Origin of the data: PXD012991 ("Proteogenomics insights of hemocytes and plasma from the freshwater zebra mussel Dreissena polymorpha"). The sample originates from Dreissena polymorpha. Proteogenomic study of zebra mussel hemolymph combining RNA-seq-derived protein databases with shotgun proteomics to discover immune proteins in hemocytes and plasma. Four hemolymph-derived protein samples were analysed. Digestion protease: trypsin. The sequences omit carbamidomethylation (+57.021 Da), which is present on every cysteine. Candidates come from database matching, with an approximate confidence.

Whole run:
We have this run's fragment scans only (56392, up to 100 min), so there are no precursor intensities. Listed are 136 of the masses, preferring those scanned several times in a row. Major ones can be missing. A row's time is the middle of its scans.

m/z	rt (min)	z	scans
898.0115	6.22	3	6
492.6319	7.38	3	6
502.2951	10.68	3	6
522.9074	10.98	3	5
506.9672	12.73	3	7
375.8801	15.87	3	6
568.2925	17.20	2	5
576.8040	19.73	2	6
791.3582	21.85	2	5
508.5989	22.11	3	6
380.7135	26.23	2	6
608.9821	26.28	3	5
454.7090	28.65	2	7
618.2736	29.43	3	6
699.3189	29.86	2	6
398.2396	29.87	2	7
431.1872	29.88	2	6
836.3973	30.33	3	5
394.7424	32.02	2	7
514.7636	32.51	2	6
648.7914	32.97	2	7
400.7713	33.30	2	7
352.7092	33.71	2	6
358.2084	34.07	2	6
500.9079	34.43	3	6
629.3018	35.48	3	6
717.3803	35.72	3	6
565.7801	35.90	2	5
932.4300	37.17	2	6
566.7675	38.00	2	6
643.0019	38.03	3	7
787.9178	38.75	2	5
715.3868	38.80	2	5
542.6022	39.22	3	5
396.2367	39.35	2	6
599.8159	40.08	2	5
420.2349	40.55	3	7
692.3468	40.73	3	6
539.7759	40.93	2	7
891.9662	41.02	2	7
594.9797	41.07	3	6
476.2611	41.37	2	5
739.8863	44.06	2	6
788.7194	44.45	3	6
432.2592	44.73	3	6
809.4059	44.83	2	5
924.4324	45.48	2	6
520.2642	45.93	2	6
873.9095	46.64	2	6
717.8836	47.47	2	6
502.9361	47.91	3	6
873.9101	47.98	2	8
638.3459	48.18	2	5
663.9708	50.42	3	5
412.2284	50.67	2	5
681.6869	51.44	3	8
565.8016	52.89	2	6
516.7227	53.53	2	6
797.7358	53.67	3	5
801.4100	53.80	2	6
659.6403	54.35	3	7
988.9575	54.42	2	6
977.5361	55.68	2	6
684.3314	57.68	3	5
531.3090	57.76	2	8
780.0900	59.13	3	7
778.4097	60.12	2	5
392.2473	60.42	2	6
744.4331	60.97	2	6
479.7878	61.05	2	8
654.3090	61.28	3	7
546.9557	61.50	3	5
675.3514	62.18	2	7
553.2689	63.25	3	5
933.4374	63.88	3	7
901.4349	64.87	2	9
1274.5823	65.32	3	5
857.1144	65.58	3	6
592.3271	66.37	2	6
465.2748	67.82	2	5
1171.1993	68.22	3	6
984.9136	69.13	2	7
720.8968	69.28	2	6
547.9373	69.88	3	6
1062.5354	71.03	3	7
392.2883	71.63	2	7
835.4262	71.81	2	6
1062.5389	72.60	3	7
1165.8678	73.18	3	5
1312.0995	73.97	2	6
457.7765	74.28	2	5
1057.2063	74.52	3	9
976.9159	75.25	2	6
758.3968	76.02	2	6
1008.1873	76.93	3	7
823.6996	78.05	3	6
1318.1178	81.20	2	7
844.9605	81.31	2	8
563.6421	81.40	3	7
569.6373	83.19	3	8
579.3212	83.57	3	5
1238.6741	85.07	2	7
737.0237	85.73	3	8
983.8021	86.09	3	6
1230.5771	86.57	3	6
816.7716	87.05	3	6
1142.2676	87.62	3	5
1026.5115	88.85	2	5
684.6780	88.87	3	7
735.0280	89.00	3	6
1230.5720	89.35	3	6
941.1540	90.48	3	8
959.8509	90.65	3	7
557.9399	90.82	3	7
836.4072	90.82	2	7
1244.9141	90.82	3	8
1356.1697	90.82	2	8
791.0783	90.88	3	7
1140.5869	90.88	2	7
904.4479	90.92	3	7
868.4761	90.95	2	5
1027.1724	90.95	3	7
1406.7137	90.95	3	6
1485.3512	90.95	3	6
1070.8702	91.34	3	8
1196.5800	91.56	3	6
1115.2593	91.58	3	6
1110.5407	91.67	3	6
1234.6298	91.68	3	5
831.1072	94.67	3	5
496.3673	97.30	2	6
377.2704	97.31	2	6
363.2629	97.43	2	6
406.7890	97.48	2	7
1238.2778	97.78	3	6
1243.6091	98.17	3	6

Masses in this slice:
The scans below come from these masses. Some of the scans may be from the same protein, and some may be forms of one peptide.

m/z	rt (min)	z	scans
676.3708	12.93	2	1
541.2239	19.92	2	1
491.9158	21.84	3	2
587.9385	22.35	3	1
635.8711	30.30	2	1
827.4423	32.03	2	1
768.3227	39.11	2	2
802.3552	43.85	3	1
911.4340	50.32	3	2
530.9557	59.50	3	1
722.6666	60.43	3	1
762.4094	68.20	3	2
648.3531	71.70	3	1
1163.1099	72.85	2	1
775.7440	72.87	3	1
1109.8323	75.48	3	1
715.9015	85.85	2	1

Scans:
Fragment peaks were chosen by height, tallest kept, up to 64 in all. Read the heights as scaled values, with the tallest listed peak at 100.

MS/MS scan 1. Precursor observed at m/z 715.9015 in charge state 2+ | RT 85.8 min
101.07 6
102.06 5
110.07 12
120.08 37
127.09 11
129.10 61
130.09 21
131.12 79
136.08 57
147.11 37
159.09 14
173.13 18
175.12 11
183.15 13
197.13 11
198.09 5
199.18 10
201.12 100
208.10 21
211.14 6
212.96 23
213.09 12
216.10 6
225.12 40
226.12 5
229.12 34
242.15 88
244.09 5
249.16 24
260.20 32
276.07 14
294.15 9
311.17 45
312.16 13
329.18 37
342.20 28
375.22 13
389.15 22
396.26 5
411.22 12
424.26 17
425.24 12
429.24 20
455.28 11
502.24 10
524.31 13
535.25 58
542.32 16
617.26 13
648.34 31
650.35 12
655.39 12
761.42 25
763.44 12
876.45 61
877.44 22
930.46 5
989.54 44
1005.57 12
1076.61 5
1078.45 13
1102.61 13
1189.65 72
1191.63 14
Fragment annotation: Imm-Q = 101.07, y1-H2O = 129.10, y1-NH3 = 130.09, y1 = 147.11, internal-SL-CO = 173.13, internal-QS-H2O = 198.09, internal-SL = 201.12, internal-QS = 216.10, b2-NH3 = 225.12, internal-ID = 229.12, b2 = 242.15, y2 = 260.20, internal-CD = 276.07, b3-H2O = 311.17, b3-NH3 = 312.16, b3 = 329.18, internal-LID = 342.20, y3 = 375.22, internal-ICD = 389.15, b4-H2O = 424.26, b4-NH3 = 425.24, internal-SLID = 429.24, internal-LIDL = 455.28, internal-DLIC = 502.24, y4 = 535.25, y5 = 648.34, y11-H2O^2 = 650.35, y6 = 761.42, y7 = 876.45, y8 = 989.54, y9 = 1102.61, y10 = 1189.65
Peptide matches:
1. LQSLIDLICDIK - high
Protein: Poly [ADP-ribose] polymerase (DPMN_171336, A0A9D4E1I2)

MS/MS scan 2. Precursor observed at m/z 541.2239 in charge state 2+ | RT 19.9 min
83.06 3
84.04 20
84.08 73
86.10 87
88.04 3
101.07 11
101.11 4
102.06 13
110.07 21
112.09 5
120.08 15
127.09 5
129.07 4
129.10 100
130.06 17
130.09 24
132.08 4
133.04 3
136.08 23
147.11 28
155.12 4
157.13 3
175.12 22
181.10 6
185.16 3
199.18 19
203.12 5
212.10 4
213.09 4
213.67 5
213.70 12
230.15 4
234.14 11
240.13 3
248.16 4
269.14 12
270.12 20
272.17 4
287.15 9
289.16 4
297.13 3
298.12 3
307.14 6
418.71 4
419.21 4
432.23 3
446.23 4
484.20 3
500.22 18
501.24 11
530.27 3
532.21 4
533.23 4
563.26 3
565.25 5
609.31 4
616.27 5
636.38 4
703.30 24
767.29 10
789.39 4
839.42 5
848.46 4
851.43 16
Fragment annotation: nothing assigned
Peptide matches: unknown

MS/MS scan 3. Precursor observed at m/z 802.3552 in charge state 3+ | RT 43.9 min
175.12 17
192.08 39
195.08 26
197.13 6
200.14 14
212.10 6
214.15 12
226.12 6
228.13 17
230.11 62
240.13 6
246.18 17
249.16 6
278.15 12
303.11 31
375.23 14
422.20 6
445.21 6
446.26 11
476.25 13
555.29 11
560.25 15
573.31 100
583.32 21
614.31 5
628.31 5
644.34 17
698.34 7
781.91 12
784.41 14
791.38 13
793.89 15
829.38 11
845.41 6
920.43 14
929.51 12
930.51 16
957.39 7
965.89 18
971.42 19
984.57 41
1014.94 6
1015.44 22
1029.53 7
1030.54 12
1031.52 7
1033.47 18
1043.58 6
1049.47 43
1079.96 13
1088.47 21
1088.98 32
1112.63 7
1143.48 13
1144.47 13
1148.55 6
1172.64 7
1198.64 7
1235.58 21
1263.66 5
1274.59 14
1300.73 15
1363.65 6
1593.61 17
Fragment annotation: b2-H2O = 212.10, b2 = 230.11, y2 = 246.18, y3 = 375.23, y4 = 446.26, y5 = 583.32, y6 = 698.34, y7 = 829.38, y17^2 = 971.42, y18^2 = 1014.94, y9 = 1033.47, y19-NH3^2 = 1079.96, y19^2 = 1088.47, y19^2 13C = 1088.98, y20-H2O^2 = 1143.48
Peptide matches:
1. TQFSSYRDTNGDGFMDHAEVK - high
Protein: Reticulocalbin-3 (DPMN_033886, A0A9D4M4L9)

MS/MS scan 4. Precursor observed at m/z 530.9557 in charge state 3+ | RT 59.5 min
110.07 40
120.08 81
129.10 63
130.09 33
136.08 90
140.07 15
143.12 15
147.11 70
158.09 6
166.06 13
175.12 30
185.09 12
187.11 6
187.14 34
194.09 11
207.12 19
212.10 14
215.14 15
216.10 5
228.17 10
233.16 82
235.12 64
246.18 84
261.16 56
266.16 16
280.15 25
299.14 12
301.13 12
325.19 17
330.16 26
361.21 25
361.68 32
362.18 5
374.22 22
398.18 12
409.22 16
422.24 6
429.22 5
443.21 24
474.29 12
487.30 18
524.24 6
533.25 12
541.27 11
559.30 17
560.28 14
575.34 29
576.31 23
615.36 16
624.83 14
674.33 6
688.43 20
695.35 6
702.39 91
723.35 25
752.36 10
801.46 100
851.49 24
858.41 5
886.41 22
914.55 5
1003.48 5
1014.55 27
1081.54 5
Fragment annotation: Imm-H = 110.07, y1-H2O = 129.10, y1-NH3 = 130.09, Imm-Y = 136.08, y1 = 147.11, internal-TI-CO = 187.14, internal-PH-CO = 207.12, b2-H2O = 212.10, internal-TI = 215.14, y2-H2O = 228.17, internal-PH = 235.12, y2 = 246.18, b5-H2O^2 = 280.15, internal-HY = 301.13, b3-H2O = 325.19, internal-TID = 330.16, y3 = 361.21, b6-H2O^2 = 361.68, b6-NH3^2 = 362.18, internal-PHY = 398.18, b4-H2O = 422.24, b7-H2O^2 = 443.21, y4 = 474.29, b9^2 = 559.30, b5-NH3 = 560.28, y5 = 575.34, y9^2 = 576.31, y10^2 = 624.83, internal-PHYYL = 674.33, y6 = 688.43, b6-NH3 = 723.35, y7 = 851.49, b7-NH3 = 886.41, y8 = 1014.55
Peptide matches:
1. QTIPHYYLTIDVK - high
Protein: Acetyltransferase component of pyruvate dehydrogenase complex (DPMN_022734, A0A9D4SB08)
Probable co-eluting peptide: FLVSQLAAGR, 2+, precursor 531.31. Ions: y1 = 175.12, b2 = 261.16, y4 = 374.22, y5 = 487.30, y6 = 615.36, y7 = 702.39, y8 = 801.46, y9 = 914.55

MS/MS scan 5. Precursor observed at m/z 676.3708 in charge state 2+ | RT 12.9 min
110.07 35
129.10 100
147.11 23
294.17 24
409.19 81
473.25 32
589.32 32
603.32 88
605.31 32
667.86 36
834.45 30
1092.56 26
Fragment annotation: Imm-H = 110.07, y1-H2O = 129.10, y1 = 147.11, b2 = 294.17, b3 = 409.19, b8-H2O^2 = 473.25, b10^2 = 603.32, b5 = 605.31, parent-NH3^2 = 667.86, b7 = 834.45, b9 = 1092.56
Peptide matches:
1. HRDPVTKEELK - high
Protein: PDZ domain-containing protein (DPMN_000732, A0A9D4MK47)

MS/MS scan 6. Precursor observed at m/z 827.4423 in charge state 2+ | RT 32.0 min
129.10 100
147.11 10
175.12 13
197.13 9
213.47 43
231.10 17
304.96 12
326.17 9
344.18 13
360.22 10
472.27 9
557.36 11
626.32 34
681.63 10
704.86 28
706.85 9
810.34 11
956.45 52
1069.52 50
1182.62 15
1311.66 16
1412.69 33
Fragment annotation: y1-H2O = 129.10, y1 = 147.11, internal-TE = 231.10, internal-LTE-H2O = 326.17, internal-LTE = 344.18, y3 = 360.22, b4 = 472.27, y5 = 626.32, b12^2 = 704.86, y12^2 = 706.85, y8 = 956.45, y9 = 1069.52, y10 = 1182.62, y11 = 1311.66, y12 = 1412.69
Peptide matches:
1. KLTEIINTDHENVK - high
Protein: Glycerol-3-phosphate dehydrogenase [NAD(+)] (DPMN_078479, A0A9D4BQ97)

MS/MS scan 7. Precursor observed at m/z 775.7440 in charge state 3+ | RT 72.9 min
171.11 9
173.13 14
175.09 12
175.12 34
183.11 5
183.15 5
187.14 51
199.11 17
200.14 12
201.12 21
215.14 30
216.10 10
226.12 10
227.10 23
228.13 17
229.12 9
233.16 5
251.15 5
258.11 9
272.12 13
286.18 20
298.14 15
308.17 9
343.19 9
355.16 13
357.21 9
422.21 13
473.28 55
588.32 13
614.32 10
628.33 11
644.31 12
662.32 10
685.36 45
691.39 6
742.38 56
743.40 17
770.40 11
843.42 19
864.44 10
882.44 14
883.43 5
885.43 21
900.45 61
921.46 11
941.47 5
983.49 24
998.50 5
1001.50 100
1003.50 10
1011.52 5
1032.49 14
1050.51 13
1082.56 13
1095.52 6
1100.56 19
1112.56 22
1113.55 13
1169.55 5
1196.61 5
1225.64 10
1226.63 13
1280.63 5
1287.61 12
Fragment annotation: internal-VT-CO = 173.13, y1 = 175.12, internal-VT-H2O = 183.11, a2 = 187.14, internal-LN-CO = 200.14, internal-VT = 201.12, b2 = 215.14, internal-GTG = 216.10, internal-LN = 228.13, internal-DL = 229.12, internal-EQ = 258.11, internal-AAE = 272.12, b3 = 286.18, y6^2 = 343.19, b4 = 357.21, y8^2 = 422.21, y4 = 473.28, y5 = 588.32, b6 = 614.32, y6 = 685.36, y7 = 742.38, b8 = 770.40, y8 = 843.42, y9-H2O = 882.44, y9-NH3 = 883.43, b9 = 885.43, y9 = 900.45, y10-H2O = 983.49, b10 = 998.50, y10 = 1001.50, y20-H2O^2 = 1011.52, y11-H2O = 1082.56, b11-NH3 = 1095.52, y11 = 1100.56, b11 = 1112.56, y12-NH3 = 1196.61, b12 = 1225.64, b12 13C = 1226.63
Peptide matches:
1. TLAAEQGVDLNLVTGTGPDGQIR - fairly high
Protein: Acetyltransferase component of pyruvate dehydrogenase complex (DPMN_022734, A0A9D4SB08)

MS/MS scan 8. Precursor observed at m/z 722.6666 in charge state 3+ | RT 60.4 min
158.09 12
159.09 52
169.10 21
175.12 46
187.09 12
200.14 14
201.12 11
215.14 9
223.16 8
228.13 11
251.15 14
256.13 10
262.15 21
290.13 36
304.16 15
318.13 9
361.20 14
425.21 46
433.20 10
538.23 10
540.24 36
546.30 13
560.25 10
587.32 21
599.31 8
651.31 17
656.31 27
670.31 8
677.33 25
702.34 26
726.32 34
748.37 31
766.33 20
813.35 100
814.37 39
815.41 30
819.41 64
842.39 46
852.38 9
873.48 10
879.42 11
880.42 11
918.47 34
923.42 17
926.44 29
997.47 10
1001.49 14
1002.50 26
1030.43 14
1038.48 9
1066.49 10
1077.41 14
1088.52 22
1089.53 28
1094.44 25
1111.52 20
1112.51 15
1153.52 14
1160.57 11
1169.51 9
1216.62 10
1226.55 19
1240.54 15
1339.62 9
Fragment annotation: y1-NH3 = 158.09, Imm-W = 159.09, y1 = 175.12, internal-LS = 201.12, a2 = 290.13, b2 = 318.13, y3 = 425.21, y4 = 540.24, y12^2 = 670.31, b12^2 = 677.33, y5 = 726.32, y6 = 813.35, b7-NH3 = 923.42, y7 = 926.44, y8 = 997.47, y10 = 1111.52, b10 = 1169.51, y11 = 1226.55, b11 = 1240.54, y12 = 1339.62
Peptide matches:
1. MWKDHELDGGALSWDSYR - fairly high
Protein: Reticulocalbin-3 (DPMN_033886, A0A9D4M4L9)

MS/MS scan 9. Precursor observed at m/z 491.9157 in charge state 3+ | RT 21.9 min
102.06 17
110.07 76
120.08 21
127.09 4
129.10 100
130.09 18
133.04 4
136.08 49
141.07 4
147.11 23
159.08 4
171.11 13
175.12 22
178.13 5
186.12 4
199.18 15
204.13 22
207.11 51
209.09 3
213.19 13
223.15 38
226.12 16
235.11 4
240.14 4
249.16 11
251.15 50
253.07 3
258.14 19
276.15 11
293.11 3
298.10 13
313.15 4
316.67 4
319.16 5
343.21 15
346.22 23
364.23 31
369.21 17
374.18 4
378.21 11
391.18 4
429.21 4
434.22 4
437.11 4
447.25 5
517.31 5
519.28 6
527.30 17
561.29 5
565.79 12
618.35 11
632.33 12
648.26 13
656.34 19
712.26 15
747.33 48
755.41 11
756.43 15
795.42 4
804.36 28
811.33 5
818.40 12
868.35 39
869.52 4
Fragment annotation: Imm-E = 102.06, Imm-H = 110.07, y1-H2O = 129.10, y1-NH3 = 130.09, Imm-Y = 136.08, y1 = 147.11, y2-H2O = 186.12, y2 = 204.13, a2 = 223.15, b2 = 251.15, y6^2 = 316.67, y3 = 319.16, b3-H2O = 346.22, b3 = 364.23, y7^2 = 374.18, internal-DANK = 429.21, y4 = 447.25, internal-LIYE = 519.28, b4 = 527.30, y5 = 561.29, y6 = 632.33, b5 = 656.34, y8 = 818.40
Peptide matches:
1. HLIYEADANKDGK - high
Protein: Reticulocalbin-3 (DPMN_033886, A0A9D4M4L9)

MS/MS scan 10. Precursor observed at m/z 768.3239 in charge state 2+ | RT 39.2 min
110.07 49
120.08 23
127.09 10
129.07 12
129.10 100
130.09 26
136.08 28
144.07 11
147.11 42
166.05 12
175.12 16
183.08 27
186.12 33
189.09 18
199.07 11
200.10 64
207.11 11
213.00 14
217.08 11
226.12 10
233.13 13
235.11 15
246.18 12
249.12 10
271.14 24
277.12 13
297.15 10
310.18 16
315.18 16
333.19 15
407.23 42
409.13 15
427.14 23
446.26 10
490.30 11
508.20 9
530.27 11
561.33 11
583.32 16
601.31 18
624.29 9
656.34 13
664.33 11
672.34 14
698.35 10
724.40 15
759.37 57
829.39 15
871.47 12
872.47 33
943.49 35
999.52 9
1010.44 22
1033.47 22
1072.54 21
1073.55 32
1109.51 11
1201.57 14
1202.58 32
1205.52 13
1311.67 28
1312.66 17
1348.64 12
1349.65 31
Relative to scan 3, the neutral mass is about 869.41 Da lighter. Shared peaks include that scan's y2, y4, y5, y6, y7 and y9.
Fragment annotation: Imm-H = 110.07, Imm-F = 120.08, y1-H2O = 129.10, y1-NH3 = 130.09, y1 = 147.11, a2 = 189.09, b2-H2O = 199.07, b2 = 217.08, y2 = 246.18, y4 = 446.26, y5 = 583.32, y6 = 698.35, y7 = 829.39, y9 = 1033.47, y11 = 1205.52
Peptide matches:
1. DTNGDGFMDHAEVK - high
Protein: Reticulocalbin-3 (DPMN_033886, A0A9D4M4L9)

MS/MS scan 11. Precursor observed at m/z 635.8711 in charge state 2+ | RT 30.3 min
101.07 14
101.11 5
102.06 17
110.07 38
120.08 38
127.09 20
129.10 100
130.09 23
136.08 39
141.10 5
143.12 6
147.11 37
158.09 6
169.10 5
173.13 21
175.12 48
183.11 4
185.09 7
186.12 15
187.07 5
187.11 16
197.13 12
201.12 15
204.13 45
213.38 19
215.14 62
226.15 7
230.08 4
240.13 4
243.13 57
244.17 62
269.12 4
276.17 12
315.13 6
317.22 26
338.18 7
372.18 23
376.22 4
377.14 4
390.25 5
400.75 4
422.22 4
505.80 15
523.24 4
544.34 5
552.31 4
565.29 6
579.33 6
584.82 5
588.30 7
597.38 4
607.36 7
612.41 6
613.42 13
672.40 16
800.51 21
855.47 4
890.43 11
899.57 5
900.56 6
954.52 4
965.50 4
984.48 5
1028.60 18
Fragment annotation: Imm-Q = 101.07, Imm-K = 101.11, Imm-E = 102.06, y1-H2O = 129.10, y1-NH3 = 130.09, y1 = 147.11, y2-H2O = 186.12, y2-NH3 = 187.11, y2 = 204.13, a2 = 215.14, b2 = 243.13, y3 = 317.22, b3 = 372.18, y7^2 = 400.75, y9-H2O^2 = 505.80, y5 = 544.34, y10^2 = 579.33, y6 = 672.40, y7 = 800.51, b7 = 855.47, y8 = 899.57, b8 = 954.52, y9 = 1028.60
Peptide matches:
1. LEEVKQQVLGK - high
Protein: PDZ domain-containing protein (DPMN_000732, A0A9D4MK47)

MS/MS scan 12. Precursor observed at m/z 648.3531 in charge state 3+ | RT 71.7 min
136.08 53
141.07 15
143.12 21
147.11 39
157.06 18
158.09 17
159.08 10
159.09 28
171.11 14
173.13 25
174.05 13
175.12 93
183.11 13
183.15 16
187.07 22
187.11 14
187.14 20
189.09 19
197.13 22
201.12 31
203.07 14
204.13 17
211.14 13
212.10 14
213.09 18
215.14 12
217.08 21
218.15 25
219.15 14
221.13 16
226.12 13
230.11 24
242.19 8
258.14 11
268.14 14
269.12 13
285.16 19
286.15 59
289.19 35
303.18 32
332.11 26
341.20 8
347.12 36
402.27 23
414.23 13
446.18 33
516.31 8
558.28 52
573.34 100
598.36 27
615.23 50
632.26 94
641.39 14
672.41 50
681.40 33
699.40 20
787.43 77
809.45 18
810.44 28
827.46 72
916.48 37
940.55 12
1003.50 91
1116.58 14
Fragment annotation: internal-GL-CO = 143.12, y1 = 147.11, a2 = 159.08, internal-GL = 171.11, b2 = 187.07, internal-LT-CO = 187.14, internal-SE-CO = 189.09, internal-LT-H2O = 197.13, y2-NH3 = 201.12, internal-TQ-H2O = 212.10, internal-LT = 215.14, internal-SE = 217.08, y2 = 218.15, internal-TQ = 230.11, internal-LK = 242.19, internal-GNL = 285.16, y3 = 289.19, internal-SED = 332.11, b7-H2O^2 = 341.20, y4 = 402.27, b8^2 = 414.23, y5 = 516.31, y6 = 573.34, b6 = 598.36, y7 = 672.41, b7-H2O = 681.40, b7 = 699.40, y8 = 787.43, b8-H2O = 809.45, b8-NH3 = 810.44, b8 = 827.46, y9 = 916.48, b9 = 940.55, y10 = 1003.50, y11 = 1116.58
Peptide matches:
1. ADLKGLTQISEDVGNLAAK - high
Protein: Acetyltransferase component of pyruvate dehydrogenase complex (DPMN_022734, A0A9D4SB08)

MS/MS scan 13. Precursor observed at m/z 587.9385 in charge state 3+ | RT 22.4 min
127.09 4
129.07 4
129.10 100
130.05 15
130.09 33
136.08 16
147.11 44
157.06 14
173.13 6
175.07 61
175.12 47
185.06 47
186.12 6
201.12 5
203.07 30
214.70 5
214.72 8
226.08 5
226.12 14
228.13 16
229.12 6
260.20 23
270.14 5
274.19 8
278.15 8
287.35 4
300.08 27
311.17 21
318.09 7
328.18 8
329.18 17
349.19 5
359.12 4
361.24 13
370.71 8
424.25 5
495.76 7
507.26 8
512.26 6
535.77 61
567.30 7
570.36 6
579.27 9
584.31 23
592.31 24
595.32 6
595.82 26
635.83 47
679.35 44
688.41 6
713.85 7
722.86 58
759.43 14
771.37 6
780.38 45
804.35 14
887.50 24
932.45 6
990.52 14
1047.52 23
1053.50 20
Fragment annotation: internal-SL-CO = 173.13, a2 = 175.07, y1 = 175.12, b2-H2O = 185.06, internal-SL = 201.12, b2 = 203.07, internal-PQ = 226.12, b3-H2O = 300.08, b3 = 318.09, y6^2 = 370.71, y9^2 = 507.26, y10^2 = 535.77, y5 = 584.31, y11^2 = 592.31, y12^2 = 635.83, y13^2 = 679.35, y14-H2O^2 = 713.85, y14^2 = 722.86, y15-H2O^2 = 771.37, y15^2 = 780.38, y10-NH3 = 1053.50
Peptide matches:
1. DSDSSSLGSGERPSPQR - high
Protein: PDZ domain-containing protein (DPMN_000732, A0A9D4MK47)

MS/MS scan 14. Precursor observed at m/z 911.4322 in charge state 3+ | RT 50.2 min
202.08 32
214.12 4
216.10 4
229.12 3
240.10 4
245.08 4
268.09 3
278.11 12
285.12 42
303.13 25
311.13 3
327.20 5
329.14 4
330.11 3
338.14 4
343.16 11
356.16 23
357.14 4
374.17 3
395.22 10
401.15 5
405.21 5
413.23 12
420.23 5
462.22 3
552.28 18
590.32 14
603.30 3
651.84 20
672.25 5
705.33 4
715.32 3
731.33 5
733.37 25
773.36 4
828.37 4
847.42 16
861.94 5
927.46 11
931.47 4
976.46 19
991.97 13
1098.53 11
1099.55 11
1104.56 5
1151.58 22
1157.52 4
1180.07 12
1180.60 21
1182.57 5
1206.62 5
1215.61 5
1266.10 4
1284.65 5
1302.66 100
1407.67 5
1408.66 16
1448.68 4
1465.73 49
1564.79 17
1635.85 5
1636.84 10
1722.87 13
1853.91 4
Fragment annotation: b2 = 202.08, internal-NV = 214.12, internal-NT = 216.10, internal-VE = 229.12, internal-YN = 278.11, b3-H2O = 285.12, b3 = 303.13, internal-PTK = 327.20, internal-NVE = 343.16, b4-H2O = 356.16, b4-NH3 = 357.14, b4 = 374.17, y5 = 590.32, y10^2 = 603.30, y11^2 = 651.84, y12^2 = 733.37, y7 = 847.42, y15^2 = 861.94, y16^2 = 927.46, y8 = 976.46, y17^2 = 991.97, y19^2 = 1098.53, y9 = 1104.56, b21-NH3^2 = 1157.52, y20^2 = 1180.07, y21^2 = 1215.61, y22^2 = 1266.10, y11-H2O = 1284.65, y11 = 1302.66, y12-NH3 = 1448.68, y12 = 1465.73, y13 = 1564.79, y14 = 1635.85, y15 = 1722.87, y16 = 1853.91
Peptide matches:
1. SNTAYNVEMSAVYPTKEQESTVQR - high
Protein: PDZ domain-containing protein (DPMN_000732, A0A9D4MK47)

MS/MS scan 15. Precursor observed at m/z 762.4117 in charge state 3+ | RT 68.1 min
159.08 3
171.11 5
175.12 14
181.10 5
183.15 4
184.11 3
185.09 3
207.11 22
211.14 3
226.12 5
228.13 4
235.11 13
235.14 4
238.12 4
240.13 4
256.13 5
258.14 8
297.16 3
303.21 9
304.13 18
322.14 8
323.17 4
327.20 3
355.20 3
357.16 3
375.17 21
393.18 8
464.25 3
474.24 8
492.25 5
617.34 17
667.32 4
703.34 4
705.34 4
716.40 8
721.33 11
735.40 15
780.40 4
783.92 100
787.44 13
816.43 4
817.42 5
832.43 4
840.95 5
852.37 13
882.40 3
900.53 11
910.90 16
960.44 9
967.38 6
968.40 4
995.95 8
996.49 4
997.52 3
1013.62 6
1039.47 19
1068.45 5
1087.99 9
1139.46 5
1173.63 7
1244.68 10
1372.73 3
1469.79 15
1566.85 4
Fragment annotation: internal-SA = 159.08, internal-AV = 171.11, y1 = 175.12, a2 = 207.11, internal-PQ = 226.12, internal-IN = 228.13, b2 = 235.11, internal-EK-H2O = 240.13, internal-EK = 258.14, internal-PQA = 297.16, y2 = 303.21, b3-H2O = 304.13, b3 = 322.14, internal-PPQ = 323.17, internal-VIN = 327.20, b4-H2O = 375.17, b4 = 393.18, a5 = 464.25, b5-H2O = 474.24, b5 = 492.25, y6 = 617.34, internal-PPQACI = 667.32, y7 = 716.40, y14^2 = 735.40, y15^2 = 783.92, y8 = 787.44, b8 = 816.43, y16-NH3^2 = 832.43, y16^2 = 840.95, y9 = 900.53, y10 = 1013.62, y11 = 1173.63, y12 = 1244.68, y13 = 1372.73, y14 = 1469.79, y15 = 1566.85
Peptide matches:
1. SFSAVINPPQACILAVGGAEKR - fairly high
Protein: Acetyltransferase component of pyruvate dehydrogenase complex (DPMN_022734, A0A9D4SB08)

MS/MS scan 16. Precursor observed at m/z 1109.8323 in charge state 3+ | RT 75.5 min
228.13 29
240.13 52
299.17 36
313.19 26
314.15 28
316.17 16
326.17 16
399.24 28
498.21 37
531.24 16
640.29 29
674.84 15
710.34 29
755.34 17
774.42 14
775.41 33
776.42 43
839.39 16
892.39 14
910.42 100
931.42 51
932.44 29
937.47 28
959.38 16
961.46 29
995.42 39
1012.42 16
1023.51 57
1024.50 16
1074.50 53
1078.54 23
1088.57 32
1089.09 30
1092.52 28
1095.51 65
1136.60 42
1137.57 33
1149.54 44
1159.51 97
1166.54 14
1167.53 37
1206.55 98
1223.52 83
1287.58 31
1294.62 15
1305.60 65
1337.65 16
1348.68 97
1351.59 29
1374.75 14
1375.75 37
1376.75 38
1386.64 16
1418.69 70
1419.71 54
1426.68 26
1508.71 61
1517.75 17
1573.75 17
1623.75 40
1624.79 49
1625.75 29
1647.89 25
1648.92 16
Fragment annotation: internal-ANL = 299.17, internal-PDL = 326.17, internal-PEANLD = 640.29, y11^2 = 674.84, y5 = 710.34, y6 = 839.39, y7 = 910.42, y16^2 = 961.46, y8 = 1023.51, y18^2 = 1074.50, y9 = 1136.60, y11 = 1348.68, y12 = 1508.71, y13 = 1623.75
Peptide matches:
1. GYPDSENTWEPEANLDCPDLIAEYEKDR at M+1 - medium
2. GYPDSEN(+0.98)TWEPEANLDCPDLIAEYEKDR - very low
Protein: Chromo domain-containing protein (DPMN_017849, A0A9D4S5U9)

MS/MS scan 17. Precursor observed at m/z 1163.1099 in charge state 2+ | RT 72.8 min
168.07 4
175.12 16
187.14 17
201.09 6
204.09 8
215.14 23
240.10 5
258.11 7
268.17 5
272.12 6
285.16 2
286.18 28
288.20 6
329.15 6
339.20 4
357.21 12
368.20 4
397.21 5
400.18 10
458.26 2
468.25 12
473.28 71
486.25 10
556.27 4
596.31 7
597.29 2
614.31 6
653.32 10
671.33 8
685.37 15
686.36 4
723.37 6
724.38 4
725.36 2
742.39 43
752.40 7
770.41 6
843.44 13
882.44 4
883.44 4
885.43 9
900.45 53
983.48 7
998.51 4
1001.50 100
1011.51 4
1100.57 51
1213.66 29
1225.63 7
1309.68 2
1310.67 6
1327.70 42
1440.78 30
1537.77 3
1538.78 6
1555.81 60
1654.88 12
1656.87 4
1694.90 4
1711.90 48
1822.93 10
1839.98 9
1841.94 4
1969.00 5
The same neutral mass as scan 7, at another charge and at about the same time. The peaks in common include that scan's y1, y4, y6, y7, y8, y9, y10 and y11.
Fragment annotation: y1 = 175.12, a2 = 187.14, internal-AE = 201.09, b2 = 215.14, internal-EQ-H2O = 240.10, internal-EQ = 258.11, b3-H2O = 268.17, internal-AAE = 272.12, internal-QGV = 285.16, b3 = 286.18, y2 = 288.20, internal-AEQ = 329.15, b4-H2O = 339.20, b4 = 357.21, internal-AAEQ = 400.18, a5 = 458.26, b5-H2O = 468.25, y4 = 473.28, b5 = 486.25, b6 = 614.31, b7-H2O = 653.32, b7 = 671.33, y6 = 685.37, y7-NH3 = 725.36, y7 = 742.39, b8-H2O = 752.40, b8 = 770.41, y8 = 843.44, y9-H2O = 882.44, b9 = 885.43, y9 = 900.45, y10-H2O = 983.48, b10 = 998.51, y10 = 1001.50, y20-H2O^2 = 1011.51, y11 = 1100.57, y12 = 1213.66, b12 = 1225.63, y13-H2O = 1309.68, y13-NH3 = 1310.67, y13 = 1327.70, y14 = 1440.78, y15-NH3 = 1538.78, y15 = 1555.81, y16 = 1654.88, y17 = 1711.90, y18-NH3 = 1822.93, y19 = 1969.00
Peptide matches:
1. TLAAEQGVDLNLVTGTGPDGQIR - high
Protein: Acetyltransferase component of pyruvate dehydrogenase complex (DPMN_022734, A0A9D4SB08)

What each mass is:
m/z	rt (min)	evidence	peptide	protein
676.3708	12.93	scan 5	HRDPVTKEELK	PDZ domain-containing protein (A0A9D4MK47)
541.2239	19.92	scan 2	not assigned	-
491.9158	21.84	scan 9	HLIYEADANKDGK	Reticulocalbin-3 (A0A9D4M4L9)
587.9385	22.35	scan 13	DSDSSSLGSGERPSPQR	PDZ domain-containing protein (A0A9D4MK47)
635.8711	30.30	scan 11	LEEVKQQVLGK	PDZ domain-containing protein (A0A9D4MK47)
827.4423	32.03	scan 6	KLTEIINTDHENVK	Glycerol-3-phosphate dehydrogenase [NAD(+)] (A0A9D4BQ97)
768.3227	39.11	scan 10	DTNGDGFMDHAEVK	Reticulocalbin-3 (A0A9D4M4L9)
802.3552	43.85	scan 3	TQFSSYRDTNGDGFMDHAEVK	Reticulocalbin-3 (A0A9D4M4L9)
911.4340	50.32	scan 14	SNTAYNVEMSAVYPTKEQESTVQR	PDZ domain-containing protein (A0A9D4MK47)
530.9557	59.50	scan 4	QTIPHYYLTIDVK	Acetyltransferase component of pyruvate dehydrogenase complex (A0A9D4SB08)
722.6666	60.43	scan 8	MWKDHELDGGALSWDSYR	Reticulocalbin-3 (A0A9D4M4L9)
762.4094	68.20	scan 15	SFSAVINPPQACILAVGGAEKR	Acetyltransferase component of pyruvate dehydrogenase complex (A0A9D4SB08)
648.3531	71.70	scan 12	ADLKGLTQISEDVGNLAAK	Acetyltransferase component of pyruvate dehydrogenase complex (A0A9D4SB08)
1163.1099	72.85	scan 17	TLAAEQGVDLNLVTGTGPDGQIR	Acetyltransferase component of pyruvate dehydrogenase complex (A0A9D4SB08)
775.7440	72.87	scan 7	TLAAEQGVDLNLVTGTGPDGQIR	Acetyltransferase component of pyruvate dehydrogenase complex (A0A9D4SB08)
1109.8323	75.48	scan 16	GYPDSENTWEPEANLDCPDLIAEYEKDR at M+1 (uncertain)	Chromo domain-containing protein (A0A9D4S5U9)
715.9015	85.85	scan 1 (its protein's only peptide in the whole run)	LQSLIDLICDIK	Poly [ADP-ribose] polymerase (A0A9D4E1I2) (rests on one peptide)

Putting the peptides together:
- Scans 3, 8, 9 and 10: 4 peptides of Reticulocalbin-3 (DPMN_033886, A0A9D4M4L9). These scans cover residues 115-132, 233-253 and 270-282 of its 313 residues.
- Scans 4, 7, 12, 15 and 17: 4 peptides of Acetyltransferase component of pyruvate dehydrogenase complex (DPMN_022734, A0A9D4SB08). These scans cover residues 229-251, 306-318, 395-413 and 441-462 of its 548 residues.
- Scans 5, 11, 13 and 14: 4 peptides of PDZ domain-containing protein (DPMN_000732, A0A9D4MK47). These scans cover residues 34-44, 46-56, 73-89 and 138-161 of its 412 residues.